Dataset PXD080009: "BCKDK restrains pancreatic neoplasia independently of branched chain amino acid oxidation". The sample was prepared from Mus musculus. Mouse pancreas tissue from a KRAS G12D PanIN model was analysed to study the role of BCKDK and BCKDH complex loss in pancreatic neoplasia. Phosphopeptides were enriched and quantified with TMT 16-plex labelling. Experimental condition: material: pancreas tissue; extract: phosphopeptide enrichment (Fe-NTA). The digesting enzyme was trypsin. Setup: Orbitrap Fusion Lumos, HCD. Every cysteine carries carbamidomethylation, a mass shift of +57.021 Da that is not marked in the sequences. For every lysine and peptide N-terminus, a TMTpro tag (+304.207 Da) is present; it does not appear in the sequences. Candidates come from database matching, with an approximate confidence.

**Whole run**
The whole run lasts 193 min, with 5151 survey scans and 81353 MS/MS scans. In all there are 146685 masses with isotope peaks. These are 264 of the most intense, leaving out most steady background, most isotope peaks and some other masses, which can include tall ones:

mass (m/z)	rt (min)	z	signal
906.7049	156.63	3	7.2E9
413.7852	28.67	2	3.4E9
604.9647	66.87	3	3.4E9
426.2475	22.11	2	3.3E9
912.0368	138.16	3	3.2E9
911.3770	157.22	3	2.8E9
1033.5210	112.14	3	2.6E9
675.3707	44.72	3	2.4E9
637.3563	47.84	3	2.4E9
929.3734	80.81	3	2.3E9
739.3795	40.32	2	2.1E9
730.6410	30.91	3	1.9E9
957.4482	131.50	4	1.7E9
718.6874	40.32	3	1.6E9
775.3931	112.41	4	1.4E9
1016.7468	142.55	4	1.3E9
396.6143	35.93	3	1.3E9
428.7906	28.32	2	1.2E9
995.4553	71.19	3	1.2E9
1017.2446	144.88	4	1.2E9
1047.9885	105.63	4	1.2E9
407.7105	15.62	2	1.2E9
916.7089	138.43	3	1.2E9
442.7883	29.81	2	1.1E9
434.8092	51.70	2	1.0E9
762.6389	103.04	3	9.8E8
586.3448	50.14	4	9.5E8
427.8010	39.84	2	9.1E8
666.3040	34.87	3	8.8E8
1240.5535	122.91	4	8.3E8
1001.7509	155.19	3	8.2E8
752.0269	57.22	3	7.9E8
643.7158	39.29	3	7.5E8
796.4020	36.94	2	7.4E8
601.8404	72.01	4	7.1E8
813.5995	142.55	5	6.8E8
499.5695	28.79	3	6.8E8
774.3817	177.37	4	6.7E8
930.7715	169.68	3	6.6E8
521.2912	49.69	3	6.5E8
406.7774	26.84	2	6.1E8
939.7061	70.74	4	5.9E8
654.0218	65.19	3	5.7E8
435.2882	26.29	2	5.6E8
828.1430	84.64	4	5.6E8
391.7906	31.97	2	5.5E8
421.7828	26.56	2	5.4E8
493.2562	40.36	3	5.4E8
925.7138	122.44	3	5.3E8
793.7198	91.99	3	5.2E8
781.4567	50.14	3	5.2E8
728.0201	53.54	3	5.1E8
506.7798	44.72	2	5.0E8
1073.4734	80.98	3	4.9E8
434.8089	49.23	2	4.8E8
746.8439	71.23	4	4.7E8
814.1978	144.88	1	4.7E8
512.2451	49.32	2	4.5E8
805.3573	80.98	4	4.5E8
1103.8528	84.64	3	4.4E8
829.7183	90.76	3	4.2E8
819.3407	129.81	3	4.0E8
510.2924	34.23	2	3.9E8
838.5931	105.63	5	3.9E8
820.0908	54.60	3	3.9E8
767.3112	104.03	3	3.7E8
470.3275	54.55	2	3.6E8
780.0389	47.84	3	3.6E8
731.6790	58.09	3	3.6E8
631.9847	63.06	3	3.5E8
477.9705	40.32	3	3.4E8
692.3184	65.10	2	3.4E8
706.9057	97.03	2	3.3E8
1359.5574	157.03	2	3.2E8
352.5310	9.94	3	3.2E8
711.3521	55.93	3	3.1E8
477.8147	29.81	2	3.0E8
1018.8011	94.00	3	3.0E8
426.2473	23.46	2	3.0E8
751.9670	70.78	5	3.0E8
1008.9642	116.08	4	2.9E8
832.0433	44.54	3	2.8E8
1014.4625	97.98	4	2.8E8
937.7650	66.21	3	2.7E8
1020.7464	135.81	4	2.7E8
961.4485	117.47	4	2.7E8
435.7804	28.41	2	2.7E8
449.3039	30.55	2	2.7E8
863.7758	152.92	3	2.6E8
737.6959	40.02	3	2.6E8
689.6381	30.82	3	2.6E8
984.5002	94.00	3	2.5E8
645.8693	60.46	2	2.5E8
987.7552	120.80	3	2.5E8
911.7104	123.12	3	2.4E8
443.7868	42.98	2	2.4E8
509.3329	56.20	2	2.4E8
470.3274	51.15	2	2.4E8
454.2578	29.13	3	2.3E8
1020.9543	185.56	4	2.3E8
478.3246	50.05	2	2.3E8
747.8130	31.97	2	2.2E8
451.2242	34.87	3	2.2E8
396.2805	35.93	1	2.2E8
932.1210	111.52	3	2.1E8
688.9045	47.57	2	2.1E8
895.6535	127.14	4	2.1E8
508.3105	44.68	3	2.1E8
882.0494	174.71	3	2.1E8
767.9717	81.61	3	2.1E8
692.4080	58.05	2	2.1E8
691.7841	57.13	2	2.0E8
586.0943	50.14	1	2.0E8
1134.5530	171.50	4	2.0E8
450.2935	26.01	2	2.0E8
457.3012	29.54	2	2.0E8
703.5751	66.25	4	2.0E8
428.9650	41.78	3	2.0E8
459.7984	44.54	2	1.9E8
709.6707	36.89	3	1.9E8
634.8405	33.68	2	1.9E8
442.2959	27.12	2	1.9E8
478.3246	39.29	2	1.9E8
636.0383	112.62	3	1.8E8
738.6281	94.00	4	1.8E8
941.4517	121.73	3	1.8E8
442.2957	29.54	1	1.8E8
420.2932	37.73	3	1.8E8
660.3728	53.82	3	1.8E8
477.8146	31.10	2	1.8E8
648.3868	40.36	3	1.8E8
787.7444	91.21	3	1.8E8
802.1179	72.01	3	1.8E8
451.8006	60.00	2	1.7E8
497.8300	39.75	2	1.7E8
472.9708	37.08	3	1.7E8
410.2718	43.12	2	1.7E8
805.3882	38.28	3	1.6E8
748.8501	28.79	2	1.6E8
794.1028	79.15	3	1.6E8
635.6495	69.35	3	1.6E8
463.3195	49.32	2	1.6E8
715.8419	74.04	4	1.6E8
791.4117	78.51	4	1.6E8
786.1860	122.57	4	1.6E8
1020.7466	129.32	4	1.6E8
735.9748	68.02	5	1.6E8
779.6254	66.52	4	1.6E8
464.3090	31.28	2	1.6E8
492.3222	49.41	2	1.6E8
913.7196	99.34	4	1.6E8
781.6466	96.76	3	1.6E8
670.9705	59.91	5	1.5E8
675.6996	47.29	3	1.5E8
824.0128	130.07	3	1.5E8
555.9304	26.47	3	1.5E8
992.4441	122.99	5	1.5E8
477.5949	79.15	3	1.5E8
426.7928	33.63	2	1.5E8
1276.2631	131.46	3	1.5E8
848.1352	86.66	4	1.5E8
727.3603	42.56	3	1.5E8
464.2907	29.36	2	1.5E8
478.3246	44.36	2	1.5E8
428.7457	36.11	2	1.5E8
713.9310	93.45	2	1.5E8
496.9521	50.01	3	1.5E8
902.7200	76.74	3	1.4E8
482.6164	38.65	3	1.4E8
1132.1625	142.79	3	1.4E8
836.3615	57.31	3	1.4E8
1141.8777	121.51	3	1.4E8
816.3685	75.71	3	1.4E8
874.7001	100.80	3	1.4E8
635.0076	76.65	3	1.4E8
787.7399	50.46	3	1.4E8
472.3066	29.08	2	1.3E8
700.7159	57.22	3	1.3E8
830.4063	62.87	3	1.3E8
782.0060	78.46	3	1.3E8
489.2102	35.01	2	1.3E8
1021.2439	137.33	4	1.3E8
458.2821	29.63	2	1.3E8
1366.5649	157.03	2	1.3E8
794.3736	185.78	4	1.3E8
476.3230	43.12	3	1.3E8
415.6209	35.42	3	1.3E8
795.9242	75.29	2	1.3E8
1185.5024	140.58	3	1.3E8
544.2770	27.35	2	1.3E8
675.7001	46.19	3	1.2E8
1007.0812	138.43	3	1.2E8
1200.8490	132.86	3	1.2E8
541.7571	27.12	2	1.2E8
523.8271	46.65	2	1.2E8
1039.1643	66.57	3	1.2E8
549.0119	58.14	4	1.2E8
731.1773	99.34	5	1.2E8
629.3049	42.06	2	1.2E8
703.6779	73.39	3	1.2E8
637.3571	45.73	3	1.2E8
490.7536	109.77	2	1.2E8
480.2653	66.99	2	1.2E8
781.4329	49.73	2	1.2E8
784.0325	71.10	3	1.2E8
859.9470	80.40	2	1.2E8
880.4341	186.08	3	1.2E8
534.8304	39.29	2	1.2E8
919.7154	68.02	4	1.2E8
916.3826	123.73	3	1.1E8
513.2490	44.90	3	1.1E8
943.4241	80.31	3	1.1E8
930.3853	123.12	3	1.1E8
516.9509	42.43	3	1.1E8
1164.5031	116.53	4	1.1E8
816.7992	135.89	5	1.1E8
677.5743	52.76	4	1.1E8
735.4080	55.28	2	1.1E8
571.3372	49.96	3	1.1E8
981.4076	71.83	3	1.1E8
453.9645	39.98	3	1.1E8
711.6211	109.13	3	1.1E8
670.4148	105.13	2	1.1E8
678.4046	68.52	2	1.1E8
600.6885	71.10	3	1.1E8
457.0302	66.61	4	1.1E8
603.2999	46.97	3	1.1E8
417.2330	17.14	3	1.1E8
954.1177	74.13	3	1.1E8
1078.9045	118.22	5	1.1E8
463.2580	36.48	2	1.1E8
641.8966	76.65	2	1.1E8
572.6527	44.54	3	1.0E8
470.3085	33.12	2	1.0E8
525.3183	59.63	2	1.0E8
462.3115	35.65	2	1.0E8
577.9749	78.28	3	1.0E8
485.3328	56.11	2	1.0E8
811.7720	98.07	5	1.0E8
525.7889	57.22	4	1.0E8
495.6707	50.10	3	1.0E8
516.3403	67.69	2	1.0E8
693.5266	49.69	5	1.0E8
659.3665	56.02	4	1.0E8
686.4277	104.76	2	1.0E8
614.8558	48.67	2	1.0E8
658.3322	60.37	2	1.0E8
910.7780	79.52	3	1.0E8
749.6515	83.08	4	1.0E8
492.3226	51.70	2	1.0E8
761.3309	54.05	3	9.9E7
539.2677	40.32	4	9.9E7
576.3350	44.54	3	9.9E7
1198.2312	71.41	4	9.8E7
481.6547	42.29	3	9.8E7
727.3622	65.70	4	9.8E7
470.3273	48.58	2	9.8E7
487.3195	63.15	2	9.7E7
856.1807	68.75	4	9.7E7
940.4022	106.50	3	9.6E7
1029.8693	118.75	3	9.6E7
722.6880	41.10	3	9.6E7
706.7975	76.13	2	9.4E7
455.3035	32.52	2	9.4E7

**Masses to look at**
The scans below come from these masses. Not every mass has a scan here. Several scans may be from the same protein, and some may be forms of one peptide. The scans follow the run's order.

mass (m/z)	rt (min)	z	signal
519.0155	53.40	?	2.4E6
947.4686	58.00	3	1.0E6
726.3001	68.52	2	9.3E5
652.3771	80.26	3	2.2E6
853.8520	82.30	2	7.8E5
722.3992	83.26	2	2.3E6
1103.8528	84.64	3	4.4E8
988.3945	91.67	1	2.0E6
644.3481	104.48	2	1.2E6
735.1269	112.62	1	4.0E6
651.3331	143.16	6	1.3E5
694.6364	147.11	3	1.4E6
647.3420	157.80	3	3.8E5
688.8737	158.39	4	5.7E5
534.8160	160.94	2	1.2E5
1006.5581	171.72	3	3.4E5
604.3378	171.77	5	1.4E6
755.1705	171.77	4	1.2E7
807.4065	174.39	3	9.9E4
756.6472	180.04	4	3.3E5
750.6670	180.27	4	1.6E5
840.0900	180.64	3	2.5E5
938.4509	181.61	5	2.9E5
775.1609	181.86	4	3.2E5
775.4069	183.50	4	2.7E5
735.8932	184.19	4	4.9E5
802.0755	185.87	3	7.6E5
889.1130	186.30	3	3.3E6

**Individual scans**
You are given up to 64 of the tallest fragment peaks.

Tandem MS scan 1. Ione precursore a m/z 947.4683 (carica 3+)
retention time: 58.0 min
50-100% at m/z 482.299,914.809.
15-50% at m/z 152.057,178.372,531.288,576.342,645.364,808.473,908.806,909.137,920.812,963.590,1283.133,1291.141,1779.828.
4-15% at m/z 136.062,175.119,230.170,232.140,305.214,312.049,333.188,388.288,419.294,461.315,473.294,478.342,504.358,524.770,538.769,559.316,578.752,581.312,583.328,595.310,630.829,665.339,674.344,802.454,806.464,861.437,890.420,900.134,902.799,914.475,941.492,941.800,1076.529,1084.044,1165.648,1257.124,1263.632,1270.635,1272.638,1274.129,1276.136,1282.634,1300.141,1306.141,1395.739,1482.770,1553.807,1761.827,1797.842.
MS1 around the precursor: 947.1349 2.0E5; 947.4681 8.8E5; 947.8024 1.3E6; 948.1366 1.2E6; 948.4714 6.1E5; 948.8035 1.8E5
Annotation: y1 (175.119) | y2 (232.140) | cleaved tag (305.214) | y3 (333.188) | b1 (461.315) | y6-H2O(2+) (473.294) | y6(2+) (482.299) | y5 (531.288) | b7-H3PO4(2+) (538.769) | b2-NH3 (559.316) | b2 (576.342) | b7-H2O(2+) (578.752) | y8(2+) (583.328) | b8-H3PO4(2+) (595.310) | b9-H3PO4(2+) (630.829) | b3-H3PO4 (645.364) | b10-H3PO4(2+) (674.344) | b5-H3PO4 (861.437) | b14-H3PO4(2+) (890.420) | precursor-H3PO4(3+) (914.809) | y15(2+) (941.492) | precursor-NH3(3+) (941.800) | y6 (963.590) | b7-H3PO4 (1076.529) | y18-H3PO4(2+) (1084.044) | y8 (1165.648) | y10 (1395.739) | y11 (1482.770) | y12 (1553.807) | b14-H3PO4 (1779.828)
ID: RDS[+79.9663]SESQLASTESDKPTTGR
How sure: moderate
Also possible: RDSS[+79.9663]ESQLASTESDKPTTGR (very low)
Positional isomers that this scan does not fully resolve.
Source protein: Protein ARK2N (Ark2n, Q8BH50)

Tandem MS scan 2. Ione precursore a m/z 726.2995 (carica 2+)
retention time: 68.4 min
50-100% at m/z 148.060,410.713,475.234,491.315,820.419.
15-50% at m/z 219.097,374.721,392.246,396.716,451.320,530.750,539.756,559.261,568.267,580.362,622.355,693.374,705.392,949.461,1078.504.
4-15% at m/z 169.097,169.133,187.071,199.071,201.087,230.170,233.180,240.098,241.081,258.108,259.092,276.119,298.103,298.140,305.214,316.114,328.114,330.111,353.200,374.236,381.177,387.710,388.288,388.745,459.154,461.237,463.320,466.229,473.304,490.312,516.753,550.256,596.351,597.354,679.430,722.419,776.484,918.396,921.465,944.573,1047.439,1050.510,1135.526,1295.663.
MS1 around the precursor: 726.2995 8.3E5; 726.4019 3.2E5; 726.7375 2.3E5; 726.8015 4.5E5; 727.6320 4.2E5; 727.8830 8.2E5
Annotation: y1 (148.060) | y2-H2O (201.087) | y2 (219.097) | y3-H2O (258.108) | y3 (276.119) | internal EEG-H2O (298.103) | cleaved tag (305.214) | internal EEG (316.114) | b1 (392.246) | a2 (463.320) | b2-H2O (473.304) | b2 (491.315) | b3 (622.355) | b4-H3PO4 (705.392) | b5-H3PO4 (820.419) | b5 (918.396) | b6-H3PO4 (949.461) | b6 (1047.439) | b7-H3PO4 (1078.504) | b8-H3PO4 (1135.526)
ID: SVMT[+79.9663]DEEGAE
How sure: very high
Source protein: Dystrophin Dp71b (Dmd, A0A023ZT56)

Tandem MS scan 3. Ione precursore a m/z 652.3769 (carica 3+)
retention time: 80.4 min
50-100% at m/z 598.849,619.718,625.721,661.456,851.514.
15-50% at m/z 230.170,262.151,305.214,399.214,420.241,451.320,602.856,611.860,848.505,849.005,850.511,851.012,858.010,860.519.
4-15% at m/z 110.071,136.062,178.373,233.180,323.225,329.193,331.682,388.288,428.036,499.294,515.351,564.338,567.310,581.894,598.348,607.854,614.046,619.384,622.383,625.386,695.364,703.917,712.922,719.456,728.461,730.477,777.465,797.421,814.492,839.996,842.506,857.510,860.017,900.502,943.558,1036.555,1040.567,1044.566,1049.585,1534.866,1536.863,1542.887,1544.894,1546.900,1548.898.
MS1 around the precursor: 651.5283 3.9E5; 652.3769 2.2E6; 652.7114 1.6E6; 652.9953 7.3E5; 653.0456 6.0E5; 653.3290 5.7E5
Annotation: cleaved tag (305.214) | b1 (420.241) | y1 (451.320) | b4(2+) (564.338) | b2 (567.310) | y5-H3PO4(2+) (581.894) | b5-H3PO4(2+) (598.849) | precursor-H3PO4(3+) (619.718) | y3 (661.456) | b3 (695.364) | b7-H3PO4(2+) (703.917) | y7-H3PO4(2+) (719.456) | y4-H3PO4 (730.477)
ID: DFQKS[+79.9663]PIK
How sure: very high
Source protein: BRCA1-A complex subunit RAP80 (Uimc1, Q5U5Q9)

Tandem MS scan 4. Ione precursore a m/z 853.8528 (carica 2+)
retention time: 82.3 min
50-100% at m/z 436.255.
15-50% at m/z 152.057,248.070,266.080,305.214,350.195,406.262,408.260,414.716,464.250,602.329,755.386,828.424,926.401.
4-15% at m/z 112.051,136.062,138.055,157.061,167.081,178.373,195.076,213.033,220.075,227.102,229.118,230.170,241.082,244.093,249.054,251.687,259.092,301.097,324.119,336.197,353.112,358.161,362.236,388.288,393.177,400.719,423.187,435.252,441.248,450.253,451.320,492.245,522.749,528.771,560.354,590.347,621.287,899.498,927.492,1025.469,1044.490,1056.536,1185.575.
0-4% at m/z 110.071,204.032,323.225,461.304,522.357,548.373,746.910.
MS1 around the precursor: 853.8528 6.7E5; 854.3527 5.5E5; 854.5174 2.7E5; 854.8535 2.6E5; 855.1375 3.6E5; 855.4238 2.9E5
Annotation: y2-H2O (248.070) | y2 (266.080) | cleaved tag (305.214) | y3 (353.112) | internal EVE (358.161) | a1 (408.260) | b1 (436.255) | b3-H3PO4 (602.329) | b5-H3PO4 (828.424) | b5 (926.401) | b6-H3PO4 (927.492) | b6 (1025.469) | b7-H3PO4 (1056.536) | b8-H3PO4 (1185.575)
ID: MPS[+79.9663]PEVEEASCS
How sure: very high
Source protein: BRCA1-A complex subunit RAP80 (Uimc1, Q5U5Q9)

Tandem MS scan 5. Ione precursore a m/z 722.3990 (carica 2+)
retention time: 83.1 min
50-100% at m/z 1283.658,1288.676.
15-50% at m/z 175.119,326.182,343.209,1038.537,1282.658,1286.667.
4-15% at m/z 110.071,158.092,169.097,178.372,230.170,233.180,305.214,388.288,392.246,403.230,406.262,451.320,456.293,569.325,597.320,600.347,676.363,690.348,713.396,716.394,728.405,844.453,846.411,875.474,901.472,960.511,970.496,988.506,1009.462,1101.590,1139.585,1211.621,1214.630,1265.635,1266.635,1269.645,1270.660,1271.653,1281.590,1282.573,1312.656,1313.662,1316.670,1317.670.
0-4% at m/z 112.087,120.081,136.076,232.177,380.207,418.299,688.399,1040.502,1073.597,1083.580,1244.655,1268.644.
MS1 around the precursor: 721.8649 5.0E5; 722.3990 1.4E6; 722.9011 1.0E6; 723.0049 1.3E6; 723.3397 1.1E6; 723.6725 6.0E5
Annotation: Imm-R-NH3 (112.087) | Imm-F (120.081) | Imm-Y (136.076) | y1-NH3 (158.092) | y1 (175.119) | cleaved tag (305.214) | y3-NH3 (326.182) | y3 (343.209) | b1 (406.262) | y4 (456.293) | b2 (569.325) | y6 (600.347) | a3 (688.399) | precursor-H2O(2+) (713.396) | b3 (716.394) | y7 (728.405) | b4 (844.453) | y8 (875.474) | b5 (901.472) | a6 (960.511) | b6-H2O (970.496) | b6 (988.506) | y9 (1038.537) | a7 (1073.597) | b7-H2O (1083.580) | b7 (1101.590)
ID: TYFQGSLPAR
How sure: very high
Source protein: 2-iminobutanoate/2-iminopropanoate deaminase (Rida, P52760)

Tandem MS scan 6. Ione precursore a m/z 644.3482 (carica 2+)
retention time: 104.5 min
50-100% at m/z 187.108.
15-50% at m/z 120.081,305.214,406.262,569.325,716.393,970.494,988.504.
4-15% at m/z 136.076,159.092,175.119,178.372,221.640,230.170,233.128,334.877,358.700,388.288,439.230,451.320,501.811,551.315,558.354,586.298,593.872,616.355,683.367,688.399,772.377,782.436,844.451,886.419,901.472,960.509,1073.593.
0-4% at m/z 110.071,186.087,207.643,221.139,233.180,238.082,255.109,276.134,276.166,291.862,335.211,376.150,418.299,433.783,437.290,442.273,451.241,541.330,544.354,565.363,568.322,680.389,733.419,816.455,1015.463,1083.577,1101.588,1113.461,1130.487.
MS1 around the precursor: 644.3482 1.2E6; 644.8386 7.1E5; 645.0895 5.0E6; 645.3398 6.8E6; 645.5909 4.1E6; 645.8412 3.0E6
Against scan 5, this peptide measures about 156.10 Da lighter. Recurring here: that scan's b1, b2, b3, b4, b5, b6 and b7. Moved by the same mass: that scan's y3 to 187.108 (y2 here).
Annotation: Imm-F (120.081) | Imm-Y (136.076) | internal QG (186.087) | y2 (187.108) | internal FQ (276.134) | cleaved tag (305.214) | b1 (406.262) | a2 (541.330) | b2-H2O (551.315) | b2 (569.325) | a3 (688.399) | b3 (716.393) | a4 (816.455) | b4 (844.451) | b5 (901.472) | a6 (960.509) | b6-H2O (970.494) | b6 (988.504) | a7 (1073.593) | b7-H2O (1083.577) | b7 (1101.588)
ID: TYFQGSLPA
How sure: very high
Source protein: 2-iminobutanoate/2-iminopropanoate deaminase (Rida, P52760)

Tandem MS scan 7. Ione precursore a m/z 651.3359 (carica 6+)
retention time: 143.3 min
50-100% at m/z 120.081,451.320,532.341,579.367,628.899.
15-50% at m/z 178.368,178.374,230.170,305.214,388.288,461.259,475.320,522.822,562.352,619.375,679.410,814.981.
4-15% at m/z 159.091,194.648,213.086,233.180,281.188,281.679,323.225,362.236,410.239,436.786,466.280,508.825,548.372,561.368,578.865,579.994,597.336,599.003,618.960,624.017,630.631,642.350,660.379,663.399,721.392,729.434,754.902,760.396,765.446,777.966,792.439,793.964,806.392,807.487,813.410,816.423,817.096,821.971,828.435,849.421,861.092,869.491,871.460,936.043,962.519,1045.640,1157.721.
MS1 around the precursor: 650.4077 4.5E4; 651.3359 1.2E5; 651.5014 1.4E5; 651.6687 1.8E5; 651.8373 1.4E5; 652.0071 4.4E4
Annotation: y2-NH3(2+) (281.679) | cleaved tag (305.214) | y1 (451.320) | b5(2+) (466.280) | b6(2+) (522.822) | y2-H2O (561.368) | y2-NH3 (562.352) | b7(2+) (579.367) | b8(2+) (628.899) | internal ETK (663.399) | internal EETK (792.439) | b7 (1157.721)
ID: RLEDLLIVIS[+79.9663]DS[+79.9663]DGEETKEENGLQK
How sure: very low
Also possible: RLEDLLIVISDS[+79.9663]DGEET[+79.9663]KEENGLQK (very low); RLEDLLIVIS[+79.9663]DSDGEET[+79.9663]KEENGLQK (very low)
Positional isomers that this scan does not fully resolve.
Source protein: BRCA1-A complex subunit RAP80 (Uimc1, Q5U5Q9), if the peptide is right

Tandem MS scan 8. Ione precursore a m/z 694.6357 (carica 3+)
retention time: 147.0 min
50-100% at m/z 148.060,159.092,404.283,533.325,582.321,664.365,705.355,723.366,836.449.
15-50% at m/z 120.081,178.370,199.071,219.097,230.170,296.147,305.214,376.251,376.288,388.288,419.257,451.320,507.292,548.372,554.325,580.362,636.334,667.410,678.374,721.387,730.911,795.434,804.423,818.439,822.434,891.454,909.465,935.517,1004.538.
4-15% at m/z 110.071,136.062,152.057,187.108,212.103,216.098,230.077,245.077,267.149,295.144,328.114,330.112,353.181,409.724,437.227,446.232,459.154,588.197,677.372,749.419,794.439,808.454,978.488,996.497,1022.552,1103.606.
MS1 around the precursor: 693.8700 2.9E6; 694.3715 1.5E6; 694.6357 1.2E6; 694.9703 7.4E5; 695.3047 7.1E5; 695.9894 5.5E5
Against scan 2, this peptide measures about 630.30 Da heavier. Recurring here: scan 2's y1 and y2. Shifted by that mass: that scan's b1 to 1022.552 (b7 here).
Annotation: y1 (148.060) | y2 (219.097) | cleaved tag (305.214) | b1 (376.251) | b2 (507.292) | b3 (636.334) | b4-H2O (705.355) | b4 (723.366) | a5 (808.454) | b5-H2O (818.439) | b5 (836.449) | b6 (935.517) | b7-H2O (1004.538) | b7 (1022.552) | b8-H2O (1103.606)
ID: AMESLVSVMT[+79.9663]DEEGAE
How sure: moderate
Also possible: AMESLVS[+79.9663]VMTDEEGAE (very low)
Positional isomers that this scan does not fully resolve.
Source protein: Dystrophin Dp71b (Dmd, A0A023ZT56)

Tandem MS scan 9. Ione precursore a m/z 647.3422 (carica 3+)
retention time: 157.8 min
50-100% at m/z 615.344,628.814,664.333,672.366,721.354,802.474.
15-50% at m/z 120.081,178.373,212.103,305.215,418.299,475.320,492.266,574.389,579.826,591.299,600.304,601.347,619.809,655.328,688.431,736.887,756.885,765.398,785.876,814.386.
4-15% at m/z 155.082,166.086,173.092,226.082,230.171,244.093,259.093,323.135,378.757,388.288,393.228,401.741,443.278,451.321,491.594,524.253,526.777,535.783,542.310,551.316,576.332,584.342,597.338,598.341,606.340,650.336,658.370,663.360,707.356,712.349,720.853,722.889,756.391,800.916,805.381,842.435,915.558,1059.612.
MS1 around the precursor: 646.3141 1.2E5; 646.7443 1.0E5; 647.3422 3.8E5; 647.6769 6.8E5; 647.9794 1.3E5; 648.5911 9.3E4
Annotation: Imm-F (120.081) | y1 (166.086) | cleaved tag (305.215) | b1 (418.299) | b2 (475.320) | b3 (574.389) | b4 (688.431) | b5 (802.474) | b6 (915.558) | b8 (1059.612)
ID: LGVNNISGIEEVNMF
How sure: very high
Source protein: Transcription factor BTF3 (Btf3, Q64152)

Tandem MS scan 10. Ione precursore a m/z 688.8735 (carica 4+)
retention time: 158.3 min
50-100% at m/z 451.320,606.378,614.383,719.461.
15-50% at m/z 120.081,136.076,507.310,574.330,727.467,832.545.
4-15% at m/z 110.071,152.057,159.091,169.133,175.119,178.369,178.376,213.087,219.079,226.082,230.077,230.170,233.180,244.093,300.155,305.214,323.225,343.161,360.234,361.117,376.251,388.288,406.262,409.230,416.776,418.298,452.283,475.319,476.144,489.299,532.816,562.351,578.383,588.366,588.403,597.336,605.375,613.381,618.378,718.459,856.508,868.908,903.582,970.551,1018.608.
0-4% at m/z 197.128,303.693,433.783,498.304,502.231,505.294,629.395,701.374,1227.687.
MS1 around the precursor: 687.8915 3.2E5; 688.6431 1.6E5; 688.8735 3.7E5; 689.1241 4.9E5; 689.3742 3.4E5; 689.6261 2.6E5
Annotation: Imm-F (120.081) | Imm-Y (136.076) | internal NE-H2O (226.082) | internal ND (230.077) | internal NE (244.093) | internal LAD (300.155) | cleaved tag (305.214) | internal VNE (343.161) | internal DMN (361.117) | b1 (406.262) | y1 (451.320) | internal DMND (476.144) | b2-H2O (489.299) | b2 (507.310) | a3 (578.383) | b3-H2O (588.366) | b3 (606.378) | y2 (614.383) | b4 (719.461) | y3 (727.467) | b5 (832.545) | y4 (856.508) | b6 (903.582) | y5 (970.551) | b7 (1018.608) | y8 (1227.687)
ID: TTVLLADMNDFGTVNEIYK
How sure: very high
Source protein: 2-iminobutanoate/2-iminopropanoate deaminase (Rida, P52760)

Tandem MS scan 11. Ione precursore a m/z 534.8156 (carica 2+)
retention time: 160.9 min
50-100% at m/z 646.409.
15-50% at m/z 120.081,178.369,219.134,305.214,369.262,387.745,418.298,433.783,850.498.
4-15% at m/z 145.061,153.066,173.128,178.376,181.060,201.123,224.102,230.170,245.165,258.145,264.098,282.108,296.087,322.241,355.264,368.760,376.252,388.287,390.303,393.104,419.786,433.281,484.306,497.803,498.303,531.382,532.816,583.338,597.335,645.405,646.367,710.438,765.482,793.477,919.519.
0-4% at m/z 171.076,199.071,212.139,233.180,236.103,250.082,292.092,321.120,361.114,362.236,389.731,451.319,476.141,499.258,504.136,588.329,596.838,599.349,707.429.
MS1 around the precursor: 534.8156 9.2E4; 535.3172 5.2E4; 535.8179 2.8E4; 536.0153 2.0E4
Annotation: Imm-F (120.081) | internal GS (145.061) | y2-H2O (201.123) | y2 (219.134) | y3-H2O (258.145) | cleaved tag (305.214) | a1 (390.303) | b1 (418.298) | b2 (531.382) | b3 (646.409) | a4 (765.482) | b4 (793.477) | b5 (850.498) | b6-H2O (919.519)
ID: LLDFGSL
How sure: high
Source protein: Small ribosomal subunit protein eS17 (Rps17, P63276)

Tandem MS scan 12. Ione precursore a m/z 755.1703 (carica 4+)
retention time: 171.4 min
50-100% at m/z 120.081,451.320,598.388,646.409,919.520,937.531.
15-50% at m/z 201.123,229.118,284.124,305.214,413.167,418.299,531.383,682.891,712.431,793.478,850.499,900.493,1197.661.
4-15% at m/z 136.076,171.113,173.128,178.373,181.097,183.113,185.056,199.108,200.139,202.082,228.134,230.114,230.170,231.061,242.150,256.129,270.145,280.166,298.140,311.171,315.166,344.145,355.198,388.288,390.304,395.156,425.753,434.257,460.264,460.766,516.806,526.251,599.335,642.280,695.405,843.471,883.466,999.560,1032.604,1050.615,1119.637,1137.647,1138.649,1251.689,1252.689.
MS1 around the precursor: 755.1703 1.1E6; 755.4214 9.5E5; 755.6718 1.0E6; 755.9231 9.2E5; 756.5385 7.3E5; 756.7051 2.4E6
Compared with scan 11, this peptide measures about 1949.04 Da heavier. Shared peaks include that scan's b1, b2, b3, b4 and b5.
Annotation: Imm-F (120.081) | internal PT-CO (171.113) | internal SL-CO (173.128) | internal PT-H2O (181.097) | internal SL-H2O (183.113) | internal PT (199.108) | internal NL-CO (200.139) | internal SL (201.123) | internal SN (202.082) | internal NL (228.134) | internal LD (229.118) | internal TQ (230.114) | internal LQ (242.150) | cleaved tag (305.214) | internal LSN (315.166) | internal PTVG (355.198) | a1 (390.304) | b1 (418.299) | y1 (451.320) | b2 (531.383) | y2 (598.388) | y8(2+) (599.335) | b3 (646.409) | y3-NH3 (695.405) | y3 (712.431) | b4 (793.478) | y4 (843.471) | b5 (850.499) | y5-NH3 (883.466) | y5 (900.493) | b6-H2O (919.520) | b6 (937.531) | y6 (999.560) | b7-H2O (1032.604) | b7 (1050.615) | b8-H2O (1119.637) | b8 (1137.647) | b8 13C (1138.649) | y8 (1197.661) | b9 (1251.689) | b9 13C (1252.689)
ID: LLDFGSLSNLQVTQPTVGMNFK
How sure: very high
Source protein: Small ribosomal subunit protein eS17 (Rps17, P63276)

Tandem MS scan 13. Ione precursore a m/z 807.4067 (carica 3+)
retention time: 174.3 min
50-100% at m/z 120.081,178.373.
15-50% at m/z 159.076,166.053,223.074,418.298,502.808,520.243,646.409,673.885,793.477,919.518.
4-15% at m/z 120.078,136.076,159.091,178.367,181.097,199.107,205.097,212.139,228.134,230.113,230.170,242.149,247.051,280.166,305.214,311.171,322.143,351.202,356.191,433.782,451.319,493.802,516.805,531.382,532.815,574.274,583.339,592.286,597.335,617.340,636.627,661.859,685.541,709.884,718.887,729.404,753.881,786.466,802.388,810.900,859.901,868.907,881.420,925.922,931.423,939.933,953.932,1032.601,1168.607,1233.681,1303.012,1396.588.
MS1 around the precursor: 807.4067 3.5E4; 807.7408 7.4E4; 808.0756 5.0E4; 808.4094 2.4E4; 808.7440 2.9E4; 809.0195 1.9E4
Against scan 12, the neutral mass is about 597.45 Da lighter. Shared peaks include scan 12's b1, b2, b3 and b4.
Annotation: Imm-F (120.081) | y2-CH4SO (159.076) | y1 (166.053) | y2 (223.074) | cleaved tag (305.214) | y3 (322.143) | internal NLQ (356.191) | b1 (418.298) | y5 (520.243) | b2 (531.382) | b3 (646.409) | b4 (793.477) | b6-H3PO4 (919.518) | b7-H3PO4 (1032.601) | b9-H3PO4 (1233.681)
ID: LLDFGS[+79.9663]LSNLQVTQPTVGM[+15.9949]
How sure: high
Source protein: Small ribosomal subunit protein eS17 (Rps17, P63276)

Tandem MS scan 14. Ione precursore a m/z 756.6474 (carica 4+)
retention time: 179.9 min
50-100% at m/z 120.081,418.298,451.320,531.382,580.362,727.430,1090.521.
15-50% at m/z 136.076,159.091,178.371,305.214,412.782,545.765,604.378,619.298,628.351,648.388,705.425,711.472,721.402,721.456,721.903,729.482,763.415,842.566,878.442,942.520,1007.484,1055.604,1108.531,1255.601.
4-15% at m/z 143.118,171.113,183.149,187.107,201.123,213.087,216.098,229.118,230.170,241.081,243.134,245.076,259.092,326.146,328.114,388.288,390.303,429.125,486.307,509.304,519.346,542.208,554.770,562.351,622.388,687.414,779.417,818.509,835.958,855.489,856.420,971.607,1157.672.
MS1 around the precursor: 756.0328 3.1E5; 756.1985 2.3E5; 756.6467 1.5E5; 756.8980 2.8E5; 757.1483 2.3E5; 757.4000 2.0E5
Annotation: Imm-F (120.081) | internal AV-CO (143.118) | internal AV (171.113) | internal LS (201.123) | internal SQ (216.098) | internal ED (245.076) | cleaved tag (305.214) | a1 (390.303) | b1 (418.298) | y1 (451.320) | b2 (519.346) | y2-H2O (562.351) | y2 (580.362) | b3 (648.388) | y3 (727.430) | b4 (763.415) | y4 (855.489) | b5 (878.442) | y5 (942.520) | b6 (1007.484) | y6 (1055.604) | b7-H2O (1090.521) | b7 (1108.531) | b8 (1255.601)
ID: LTEDDETFLSANASAVLSQFEK
How sure: very high
Source protein: Protein LZIC (Lzic, Q8K3C3)

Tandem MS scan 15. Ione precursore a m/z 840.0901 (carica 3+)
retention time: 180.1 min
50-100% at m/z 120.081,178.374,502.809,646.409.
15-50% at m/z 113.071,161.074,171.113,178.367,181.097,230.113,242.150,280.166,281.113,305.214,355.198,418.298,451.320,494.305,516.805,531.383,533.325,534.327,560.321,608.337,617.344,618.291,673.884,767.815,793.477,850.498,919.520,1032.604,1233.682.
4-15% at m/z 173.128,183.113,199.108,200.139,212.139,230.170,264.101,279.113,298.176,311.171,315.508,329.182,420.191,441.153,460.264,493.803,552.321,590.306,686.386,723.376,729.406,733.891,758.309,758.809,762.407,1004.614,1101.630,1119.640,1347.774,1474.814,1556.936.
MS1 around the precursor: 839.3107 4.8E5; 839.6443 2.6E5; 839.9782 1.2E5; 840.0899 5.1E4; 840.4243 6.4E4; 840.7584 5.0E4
Relative to scan 13, this peptide measures about 98.05 Da heavier. Shared peaks include that scan's b1, b2, b3 and b4. Shifted by that mass: scan 13's y1 to 264.101 (y2 here), y3 to 420.191 (y4 here), y5 to 618.291 (y6 here).
Annotation: Imm-F (120.081) | y2 (264.101) | internal PTV-H2O (280.166) | internal PTV (298.176) | cleaved tag (305.214) | internal QVT-H2O (311.171) | internal QVT (329.182) | internal PTVG (355.198) | b1 (418.298) | y4 (420.191) | b2 (531.383) | y6 (618.291) | b3 (646.409) | b4 (793.477) | b5 (850.498) | b6-H3PO4 (919.520) | b7-H3PO4 (1032.604) | b8-H3PO4 (1119.640) | b9-H3PO4 (1233.682) | b11-H3PO4 (1474.814)
ID: LLDFGS[+79.9663]LSNLQVTQPTVGMN
How sure: very high
Source protein: Small ribosomal subunit protein eS17 (Rps17, P63276)

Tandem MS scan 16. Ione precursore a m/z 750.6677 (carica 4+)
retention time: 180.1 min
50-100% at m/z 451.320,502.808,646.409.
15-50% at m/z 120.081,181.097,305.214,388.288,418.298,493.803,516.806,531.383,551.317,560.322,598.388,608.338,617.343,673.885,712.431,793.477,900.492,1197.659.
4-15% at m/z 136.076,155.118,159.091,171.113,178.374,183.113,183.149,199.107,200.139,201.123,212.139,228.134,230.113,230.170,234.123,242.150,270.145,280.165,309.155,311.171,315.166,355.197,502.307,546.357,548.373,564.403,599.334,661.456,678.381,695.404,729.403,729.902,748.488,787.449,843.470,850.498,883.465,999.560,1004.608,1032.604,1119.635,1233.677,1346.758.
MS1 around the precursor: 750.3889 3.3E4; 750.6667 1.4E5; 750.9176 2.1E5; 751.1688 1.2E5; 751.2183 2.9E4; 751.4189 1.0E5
Against scan 12, this peptide measures about 18.01 Da lighter. Recurring here: that scan's y1, y2, y3, y4, y5, y6, y8 and y8(2+). Moved by the same mass: scan 12's b7 to 1032.604, b8 to 1119.635, b9 to 1233.677.
Annotation: Imm-F (120.081) | internal S[-18.0106]L-CO (155.118) | internal PT-CO (171.113) | internal PT-H2O (181.097) | internal S[-18.0106]L (183.113) | internal PT (199.107) | internal NL-CO (200.139) | internal LS (201.123) | internal NL (228.134) | internal TQ (230.113) | internal LQ (242.150) | internal S[-18.0106]LS (270.145) | cleaved tag (305.214) | internal LSN (315.166) | internal PTVG (355.197) | b1 (418.298) | y1 (451.320) | b2 (531.383) | y2 (598.388) | y8(2+) (599.334) | b3 (646.409) | y3-NH3 (695.404) | y3 (712.431) | b4 (793.477) | y4 (843.470) | b5 (850.498) | y5-NH3 (883.465) | y5 (900.492) | y6 (999.560) | a7 (1004.608) | b7 (1032.604) | b8 (1119.635) | y8 (1197.659) | b9 (1233.677) | b10 (1346.758)
ID: LLDFGS[-18.0106]LSNLQVTQPTVGMNFK
How sure: moderate
Also possible: LLDFGSLS[-18.0106]NLQVTQPTVGMNFK (very low)
Positional isomers that this scan does not fully resolve.
Source protein: Small ribosomal subunit protein eS17 (Rps17, P63276)

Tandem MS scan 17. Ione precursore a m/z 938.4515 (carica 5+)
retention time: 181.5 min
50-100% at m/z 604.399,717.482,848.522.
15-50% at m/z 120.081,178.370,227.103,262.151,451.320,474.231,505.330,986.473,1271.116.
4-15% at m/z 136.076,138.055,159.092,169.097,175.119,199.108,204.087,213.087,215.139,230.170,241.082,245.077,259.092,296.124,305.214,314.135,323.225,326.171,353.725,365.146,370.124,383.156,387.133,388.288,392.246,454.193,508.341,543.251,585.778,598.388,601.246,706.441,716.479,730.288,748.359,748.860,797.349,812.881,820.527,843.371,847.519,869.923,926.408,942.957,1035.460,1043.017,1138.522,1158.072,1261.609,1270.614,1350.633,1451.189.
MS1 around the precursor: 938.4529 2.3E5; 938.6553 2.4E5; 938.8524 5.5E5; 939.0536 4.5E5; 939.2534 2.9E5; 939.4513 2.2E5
Annotation: Imm-F (120.081) | y1 (175.119) | internal PE-CO (199.108) | internal PD (213.087) | internal IT (215.139) | internal PE (227.103) | internal EE-H2O (241.082) | internal ED (245.077) | internal EE (259.092) | y2 (262.151) | internal PES-H2O (296.124) | cleaved tag (305.214) | internal PES (314.135) | internal PLD (326.171) | internal CPE (387.133) | b1 (392.246) | y4 (474.231) | b2 (505.330) | y5-H3PO4 (543.251) | y10-H3PO4(2+) (585.778) | internal PESSAE (601.246) | b3 (604.399) | b4 (717.482) | y13-H3PO4(2+) (748.359) | y13-H3PO4(2+) 13C (748.860) | y13(2+) (797.349) | y14-H3PO4(2+) (812.881) | a5 (820.527) | b5 (848.522) | y16-H3PO4(2+) (942.957) | y17-H3PO4(2+) (986.473) | y17(2+) (1035.460) | y18-H3PO4(2+) (1043.017) | y22-H3PO4(2+) (1270.614) | y22-H3PO4(2+) 13C (1271.116) | y23-H3PO4(2+) (1350.633)
ID: SLVLMPESSAEEITVCPETQLSFLEPLDLNREDS[+79.9663]PDSR
How sure: high
Source protein: BRCA1-A complex subunit RAP80 (Uimc1, Q5U5Q9)

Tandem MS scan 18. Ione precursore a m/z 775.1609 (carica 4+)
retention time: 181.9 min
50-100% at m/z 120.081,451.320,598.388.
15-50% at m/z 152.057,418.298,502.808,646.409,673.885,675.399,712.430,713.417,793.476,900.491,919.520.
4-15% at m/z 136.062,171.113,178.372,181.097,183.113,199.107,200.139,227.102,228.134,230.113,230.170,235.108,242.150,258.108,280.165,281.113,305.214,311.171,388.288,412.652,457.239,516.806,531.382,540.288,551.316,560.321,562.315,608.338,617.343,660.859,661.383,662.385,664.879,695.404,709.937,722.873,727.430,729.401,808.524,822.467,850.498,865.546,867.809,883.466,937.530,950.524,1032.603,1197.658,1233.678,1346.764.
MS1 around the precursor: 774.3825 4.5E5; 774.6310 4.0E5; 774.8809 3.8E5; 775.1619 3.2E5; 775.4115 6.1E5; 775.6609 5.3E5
Compared with scan 12, the neutral mass is about 79.96 Da heavier. Shared peaks include scan 12's b3, b4, b5, y1, y2, y3, y5 and y8.
Annotation: Imm-F (120.081) | internal PT-CO (171.113) | internal PT-H2O (181.097) | internal PT (199.107) | internal NL-CO (200.139) | internal NL (228.134) | internal TQ (230.113) | internal LQ (242.150) | cleaved tag (305.214) | b1 (418.298) | y1 (451.320) | internal QVTQ (457.239) | b2 (531.382) | y2 (598.388) | b3 (646.409) | y3-NH3 (695.404) | y3 (712.430) | b4 (793.476) | b5 (850.498) | y5-NH3 (883.466) | y5 (900.491) | b6-H3PO4 (919.520) | b7-H3PO4 (1032.603) | y8 (1197.658) | b9-H3PO4 (1233.678) | b10-H3PO4 (1346.764)
ID: LLDFGS[+79.9663]LSNLQVTQPTVGMNFK
How sure: low
Also possible: LLDFGSLS[+79.9663]NLQVTQPTVGMNFK (very low)
Positional isomers that this scan does not fully resolve.
Source protein: Small ribosomal subunit protein eS17 (Rps17, P63276)

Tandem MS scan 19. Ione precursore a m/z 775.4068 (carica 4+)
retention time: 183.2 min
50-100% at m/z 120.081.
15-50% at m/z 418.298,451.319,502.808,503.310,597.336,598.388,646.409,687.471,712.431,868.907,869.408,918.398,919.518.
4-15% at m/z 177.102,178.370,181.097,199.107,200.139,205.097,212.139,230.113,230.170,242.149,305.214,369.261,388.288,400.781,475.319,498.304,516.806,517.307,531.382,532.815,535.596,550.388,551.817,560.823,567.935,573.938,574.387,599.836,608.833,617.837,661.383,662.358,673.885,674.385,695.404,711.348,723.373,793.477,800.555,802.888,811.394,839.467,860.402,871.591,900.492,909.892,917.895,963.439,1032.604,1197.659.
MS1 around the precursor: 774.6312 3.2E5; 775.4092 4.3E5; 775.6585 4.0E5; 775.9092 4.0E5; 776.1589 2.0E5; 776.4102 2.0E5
Annotation: Imm-F (120.081) | cleaved tag (305.214) | b1 (418.298) | y1 (451.319) | b2 (531.382) | y2 (598.388) | b3 (646.409) | y3-NH3 (695.404) | y3 (712.431) | b4 (793.477) | y5 (900.492) | b6-H3PO4 (919.518) | b7-H3PO4 (1032.604) | y8 (1197.659)
ID: LLDFGS[+79.9663]LSNLQVTQPTVGMNFK isolated at M+1
How sure: moderate
Also possible: LLDFGSLSN[+0.9840]LQVT[+79.9663]QPTVGMNFK (very low)
Source protein: Small ribosomal subunit protein eS17 (Rps17, P63276), if the peptide is right

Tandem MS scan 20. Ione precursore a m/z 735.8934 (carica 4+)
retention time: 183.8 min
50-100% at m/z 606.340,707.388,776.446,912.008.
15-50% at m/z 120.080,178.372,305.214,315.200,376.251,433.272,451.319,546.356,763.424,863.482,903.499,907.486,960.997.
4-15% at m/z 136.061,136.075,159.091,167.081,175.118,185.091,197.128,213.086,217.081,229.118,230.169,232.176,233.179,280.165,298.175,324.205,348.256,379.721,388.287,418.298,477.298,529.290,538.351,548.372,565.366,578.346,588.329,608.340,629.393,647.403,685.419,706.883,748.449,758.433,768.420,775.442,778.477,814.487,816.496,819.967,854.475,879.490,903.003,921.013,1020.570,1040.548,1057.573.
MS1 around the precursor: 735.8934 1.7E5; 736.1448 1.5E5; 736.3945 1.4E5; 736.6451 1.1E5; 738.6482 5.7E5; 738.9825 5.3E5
Annotation: internal PS-H2O (167.081) | y1 (175.118) | internal PS (185.091) | internal LPS-H2O (280.165) | internal LPS (298.175) | cleaved tag (305.214) | b1 (433.272) | y10-H3PO4(2+) (529.290) | b2 (546.356) | b3-H2O (629.393) | b3 (647.403) | y13-H3PO4(2+) (706.883) | a4 (748.449) | b4-H2O (758.433) | y14-H3PO4(2+) (763.424) | b4 (776.446) | y7-H3PO4 (814.487) | y15-H3PO4(2+) (819.967) | y16-H3PO4(2+) (863.482) | a5 (879.490) | b5 (907.486) | y17-H3PO4(2+) (912.008) | y17(2+) (960.997) | b6 (1020.570) | y10-H3PO4 (1057.573)
ID: QLTEMLPSILNQLGADS[+79.9663]LTSLRR
How sure: low
Also possible: QLTEMLPSILNQLGADSLTS[+79.9663]LRR (low); QLTEMLPSILNQLGADSLT[+79.9663]SLRR (very low)
Positional isomers that this scan does not fully resolve.
Source protein: Transcription factor BTF3 (Btf3, Q64152)

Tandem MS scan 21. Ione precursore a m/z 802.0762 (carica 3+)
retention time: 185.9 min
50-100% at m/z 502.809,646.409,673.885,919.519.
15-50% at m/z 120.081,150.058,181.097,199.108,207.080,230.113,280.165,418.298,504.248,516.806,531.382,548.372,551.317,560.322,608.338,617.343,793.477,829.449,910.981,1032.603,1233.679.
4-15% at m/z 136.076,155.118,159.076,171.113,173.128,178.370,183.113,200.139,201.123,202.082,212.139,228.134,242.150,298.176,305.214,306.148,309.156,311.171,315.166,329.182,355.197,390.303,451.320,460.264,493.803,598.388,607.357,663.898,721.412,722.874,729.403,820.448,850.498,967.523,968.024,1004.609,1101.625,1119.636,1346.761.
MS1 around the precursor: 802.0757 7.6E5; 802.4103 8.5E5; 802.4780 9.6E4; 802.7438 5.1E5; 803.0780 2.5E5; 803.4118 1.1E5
Relative to scan 13, this peptide measures about 15.99 Da lighter. Shared peaks include scan 13's b1, b2, b3 and b4. Shifted by that mass: that scan's y1 to 150.058, y2 to 207.080, y3 to 306.148, y5 to 504.248.
Annotation: Imm-F (120.081) | y1 (150.058) | y2 (207.080) | internal PTV-H2O (280.165) | internal PTV (298.176) | cleaved tag (305.214) | y3 (306.148) | internal QVT-H2O (311.171) | internal LSN (315.166) | internal QVT (329.182) | internal PTVG (355.197) | a1 (390.303) | b1 (418.298) | y5 (504.248) | b2 (531.382) | b3 (646.409) | b4 (793.477) | b5 (850.498) | b6-H3PO4 (919.519) | b7-H3PO4 (1032.603) | b8-H3PO4 (1119.636) | b9-H3PO4 (1233.679) | b10-H3PO4 (1346.761)
ID: LLDFGS[+79.9663]LSNLQVTQPTVGM
How sure: very high
Source protein: Small ribosomal subunit protein eS17 (Rps17, P63276)

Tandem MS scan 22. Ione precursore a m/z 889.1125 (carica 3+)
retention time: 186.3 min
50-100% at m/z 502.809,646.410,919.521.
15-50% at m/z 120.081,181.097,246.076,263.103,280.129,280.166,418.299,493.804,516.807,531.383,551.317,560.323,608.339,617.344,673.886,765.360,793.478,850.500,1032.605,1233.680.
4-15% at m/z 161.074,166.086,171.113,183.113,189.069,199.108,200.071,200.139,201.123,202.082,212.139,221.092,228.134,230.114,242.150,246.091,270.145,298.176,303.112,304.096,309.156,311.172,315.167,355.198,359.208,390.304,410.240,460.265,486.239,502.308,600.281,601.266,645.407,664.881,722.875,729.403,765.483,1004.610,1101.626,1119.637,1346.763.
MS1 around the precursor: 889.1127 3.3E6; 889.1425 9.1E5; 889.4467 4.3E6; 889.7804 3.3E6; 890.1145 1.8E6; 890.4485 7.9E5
Against scan 15, this peptide measures about 147.07 Da heavier. Recurring here: that scan's b1, b2, b3, b4 and b5. Moved by the same mass: scan 15's y6 to 765.360 (y7 here).
Annotation: Imm-F (120.081) | internal GM-CO (161.074) | y1 (166.086) | internal PT-CO (171.113) | internal PT-H2O (181.097) | internal LS-H2O (183.113) | internal GM (189.069) | internal PT (199.108) | internal NL-CO (200.139) | internal LS (201.123) | internal SN (202.082) | internal NL (228.134) | internal TQ (230.114) | internal LQ (242.150) | internal MN (246.091) | y2-NH3 (263.103) | y2 (280.129) | internal PTV-H2O (280.166) | internal PTV (298.176) | internal GMN (303.112) | internal LSN (315.167) | internal PTVG (355.198) | a1 (390.304) | b1 (418.299) | internal PTVGM (486.239) | b2 (531.383) | internal PTVGMN (600.281) | b3 (646.410) | y7 (765.360) | a4 (765.483) | b4 (793.478) | b5 (850.500) | b6-H3PO4 (919.521) | b7-H3PO4 (1032.605) | b8-H3PO4 (1119.637) | b9-H3PO4 (1233.680) | b10-H3PO4 (1346.763)
ID: LLDFGS[+79.9663]LSNLQVTQPTVGMNF
How sure: very high
Source protein: Small ribosomal subunit protein eS17 (Rps17, P63276)

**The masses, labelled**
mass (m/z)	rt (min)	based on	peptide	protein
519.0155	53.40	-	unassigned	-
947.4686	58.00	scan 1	RDS[+79.9663]SESQLASTESDKPTTGR (site uncertain)	Ark2n
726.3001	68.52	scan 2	SVMT[+79.9663]DEEGAE	Dmd
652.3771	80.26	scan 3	DFQKS[+79.9663]PIK	Uimc1
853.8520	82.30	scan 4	MPS[+79.9663]PEVEEASCS	Uimc1
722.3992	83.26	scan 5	TYFQGSLPAR	Rida
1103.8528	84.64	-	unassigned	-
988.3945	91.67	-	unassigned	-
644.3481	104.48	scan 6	TYFQGSLPA	Rida
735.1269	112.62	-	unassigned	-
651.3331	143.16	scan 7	RLEDLLIVIS[+79.9663]DS[+79.9663]DGEETKEENGLQK (only a guess)	Uimc1, if the peptide is right
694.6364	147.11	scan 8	AMESLVSVMT[+79.9663]DEEGAE (site uncertain)	Dmd
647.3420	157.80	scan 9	LGVNNISGIEEVNMF	Btf3
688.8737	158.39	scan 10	TTVLLADMNDFGTVNEIYK	Rida
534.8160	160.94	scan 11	LLDFGSL	Rps17
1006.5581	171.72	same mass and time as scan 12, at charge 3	LLDFGSLSNLQVTQPTVGMNFK	Rps17
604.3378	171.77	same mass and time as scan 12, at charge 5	LLDFGSLSNLQVTQPTVGMNFK	Rps17
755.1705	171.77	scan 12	LLDFGSLSNLQVTQPTVGMNFK	Rps17
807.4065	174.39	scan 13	LLDFGS[+79.9663]LSNLQVTQPTVGM[+15.9949]	Rps17
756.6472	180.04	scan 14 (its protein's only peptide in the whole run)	LTEDDETFLSANASAVLSQFEK	Lzic (rests on one peptide)
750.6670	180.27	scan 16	LLDFGS[-18.0106]LSNLQVTQPTVGMNFK (site uncertain)	Rps17
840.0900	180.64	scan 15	LLDFGS[+79.9663]LSNLQVTQPTVGMN	Rps17
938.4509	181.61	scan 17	SLVLMPESSAEEITVCPETQLSFLEPLDLNREDS[+79.9663]PDSR	Uimc1
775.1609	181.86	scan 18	LLDFGS[+79.9663]LSNLQVTQPTVGMNFK (site uncertain)	Rps17
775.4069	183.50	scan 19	LLDFGS[+79.9663]LSNLQVTQPTVGMNFK isolated at M+1 (uncertain)	Rps17, if the peptide is right
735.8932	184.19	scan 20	QLTEMLPSILNQLGADS[+79.9663]LTSLRR (site uncertain)	Btf3
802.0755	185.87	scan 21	LLDFGS[+79.9663]LSNLQVTQPTVGM	Rps17
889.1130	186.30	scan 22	LLDFGS[+79.9663]LSNLQVTQPTVGMNF	Rps17

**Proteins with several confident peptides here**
- Scans 2 and 8: 2 peptides of Dystrophin Dp71b (Dmd, A0A023ZT56). These scans cover residues 620-635 of its 635 residues.
- Scans 3, 4 and 17: 3 peptides of BRCA1-A complex subunit RAP80 (Uimc1, Q5U5Q9). These scans cover residues 375-382, 438-475 and 663-674 of its 727 residues. Scan 7 may belong here too.
- Scans 5, 6 and 10: 3 peptides of 2-iminobutanoate/2-iminopropanoate deaminase (Rida, P52760). These scans cover residues 79-107 of its 135 residues.
- Scans 9 and 20: 2 peptides of Transcription factor BTF3 (Btf3, Q64152). These scans cover residues 93-107 and 140-162 of its 204 residues.
- Scans 11, 12, 13, 15, 16, 18, 21 and 22: 5 peptides of Small ribosomal subunit protein eS17 (Rps17, P63276). These scans cover residues 108-129 of its 135 residues. Scan 19 may belong here too.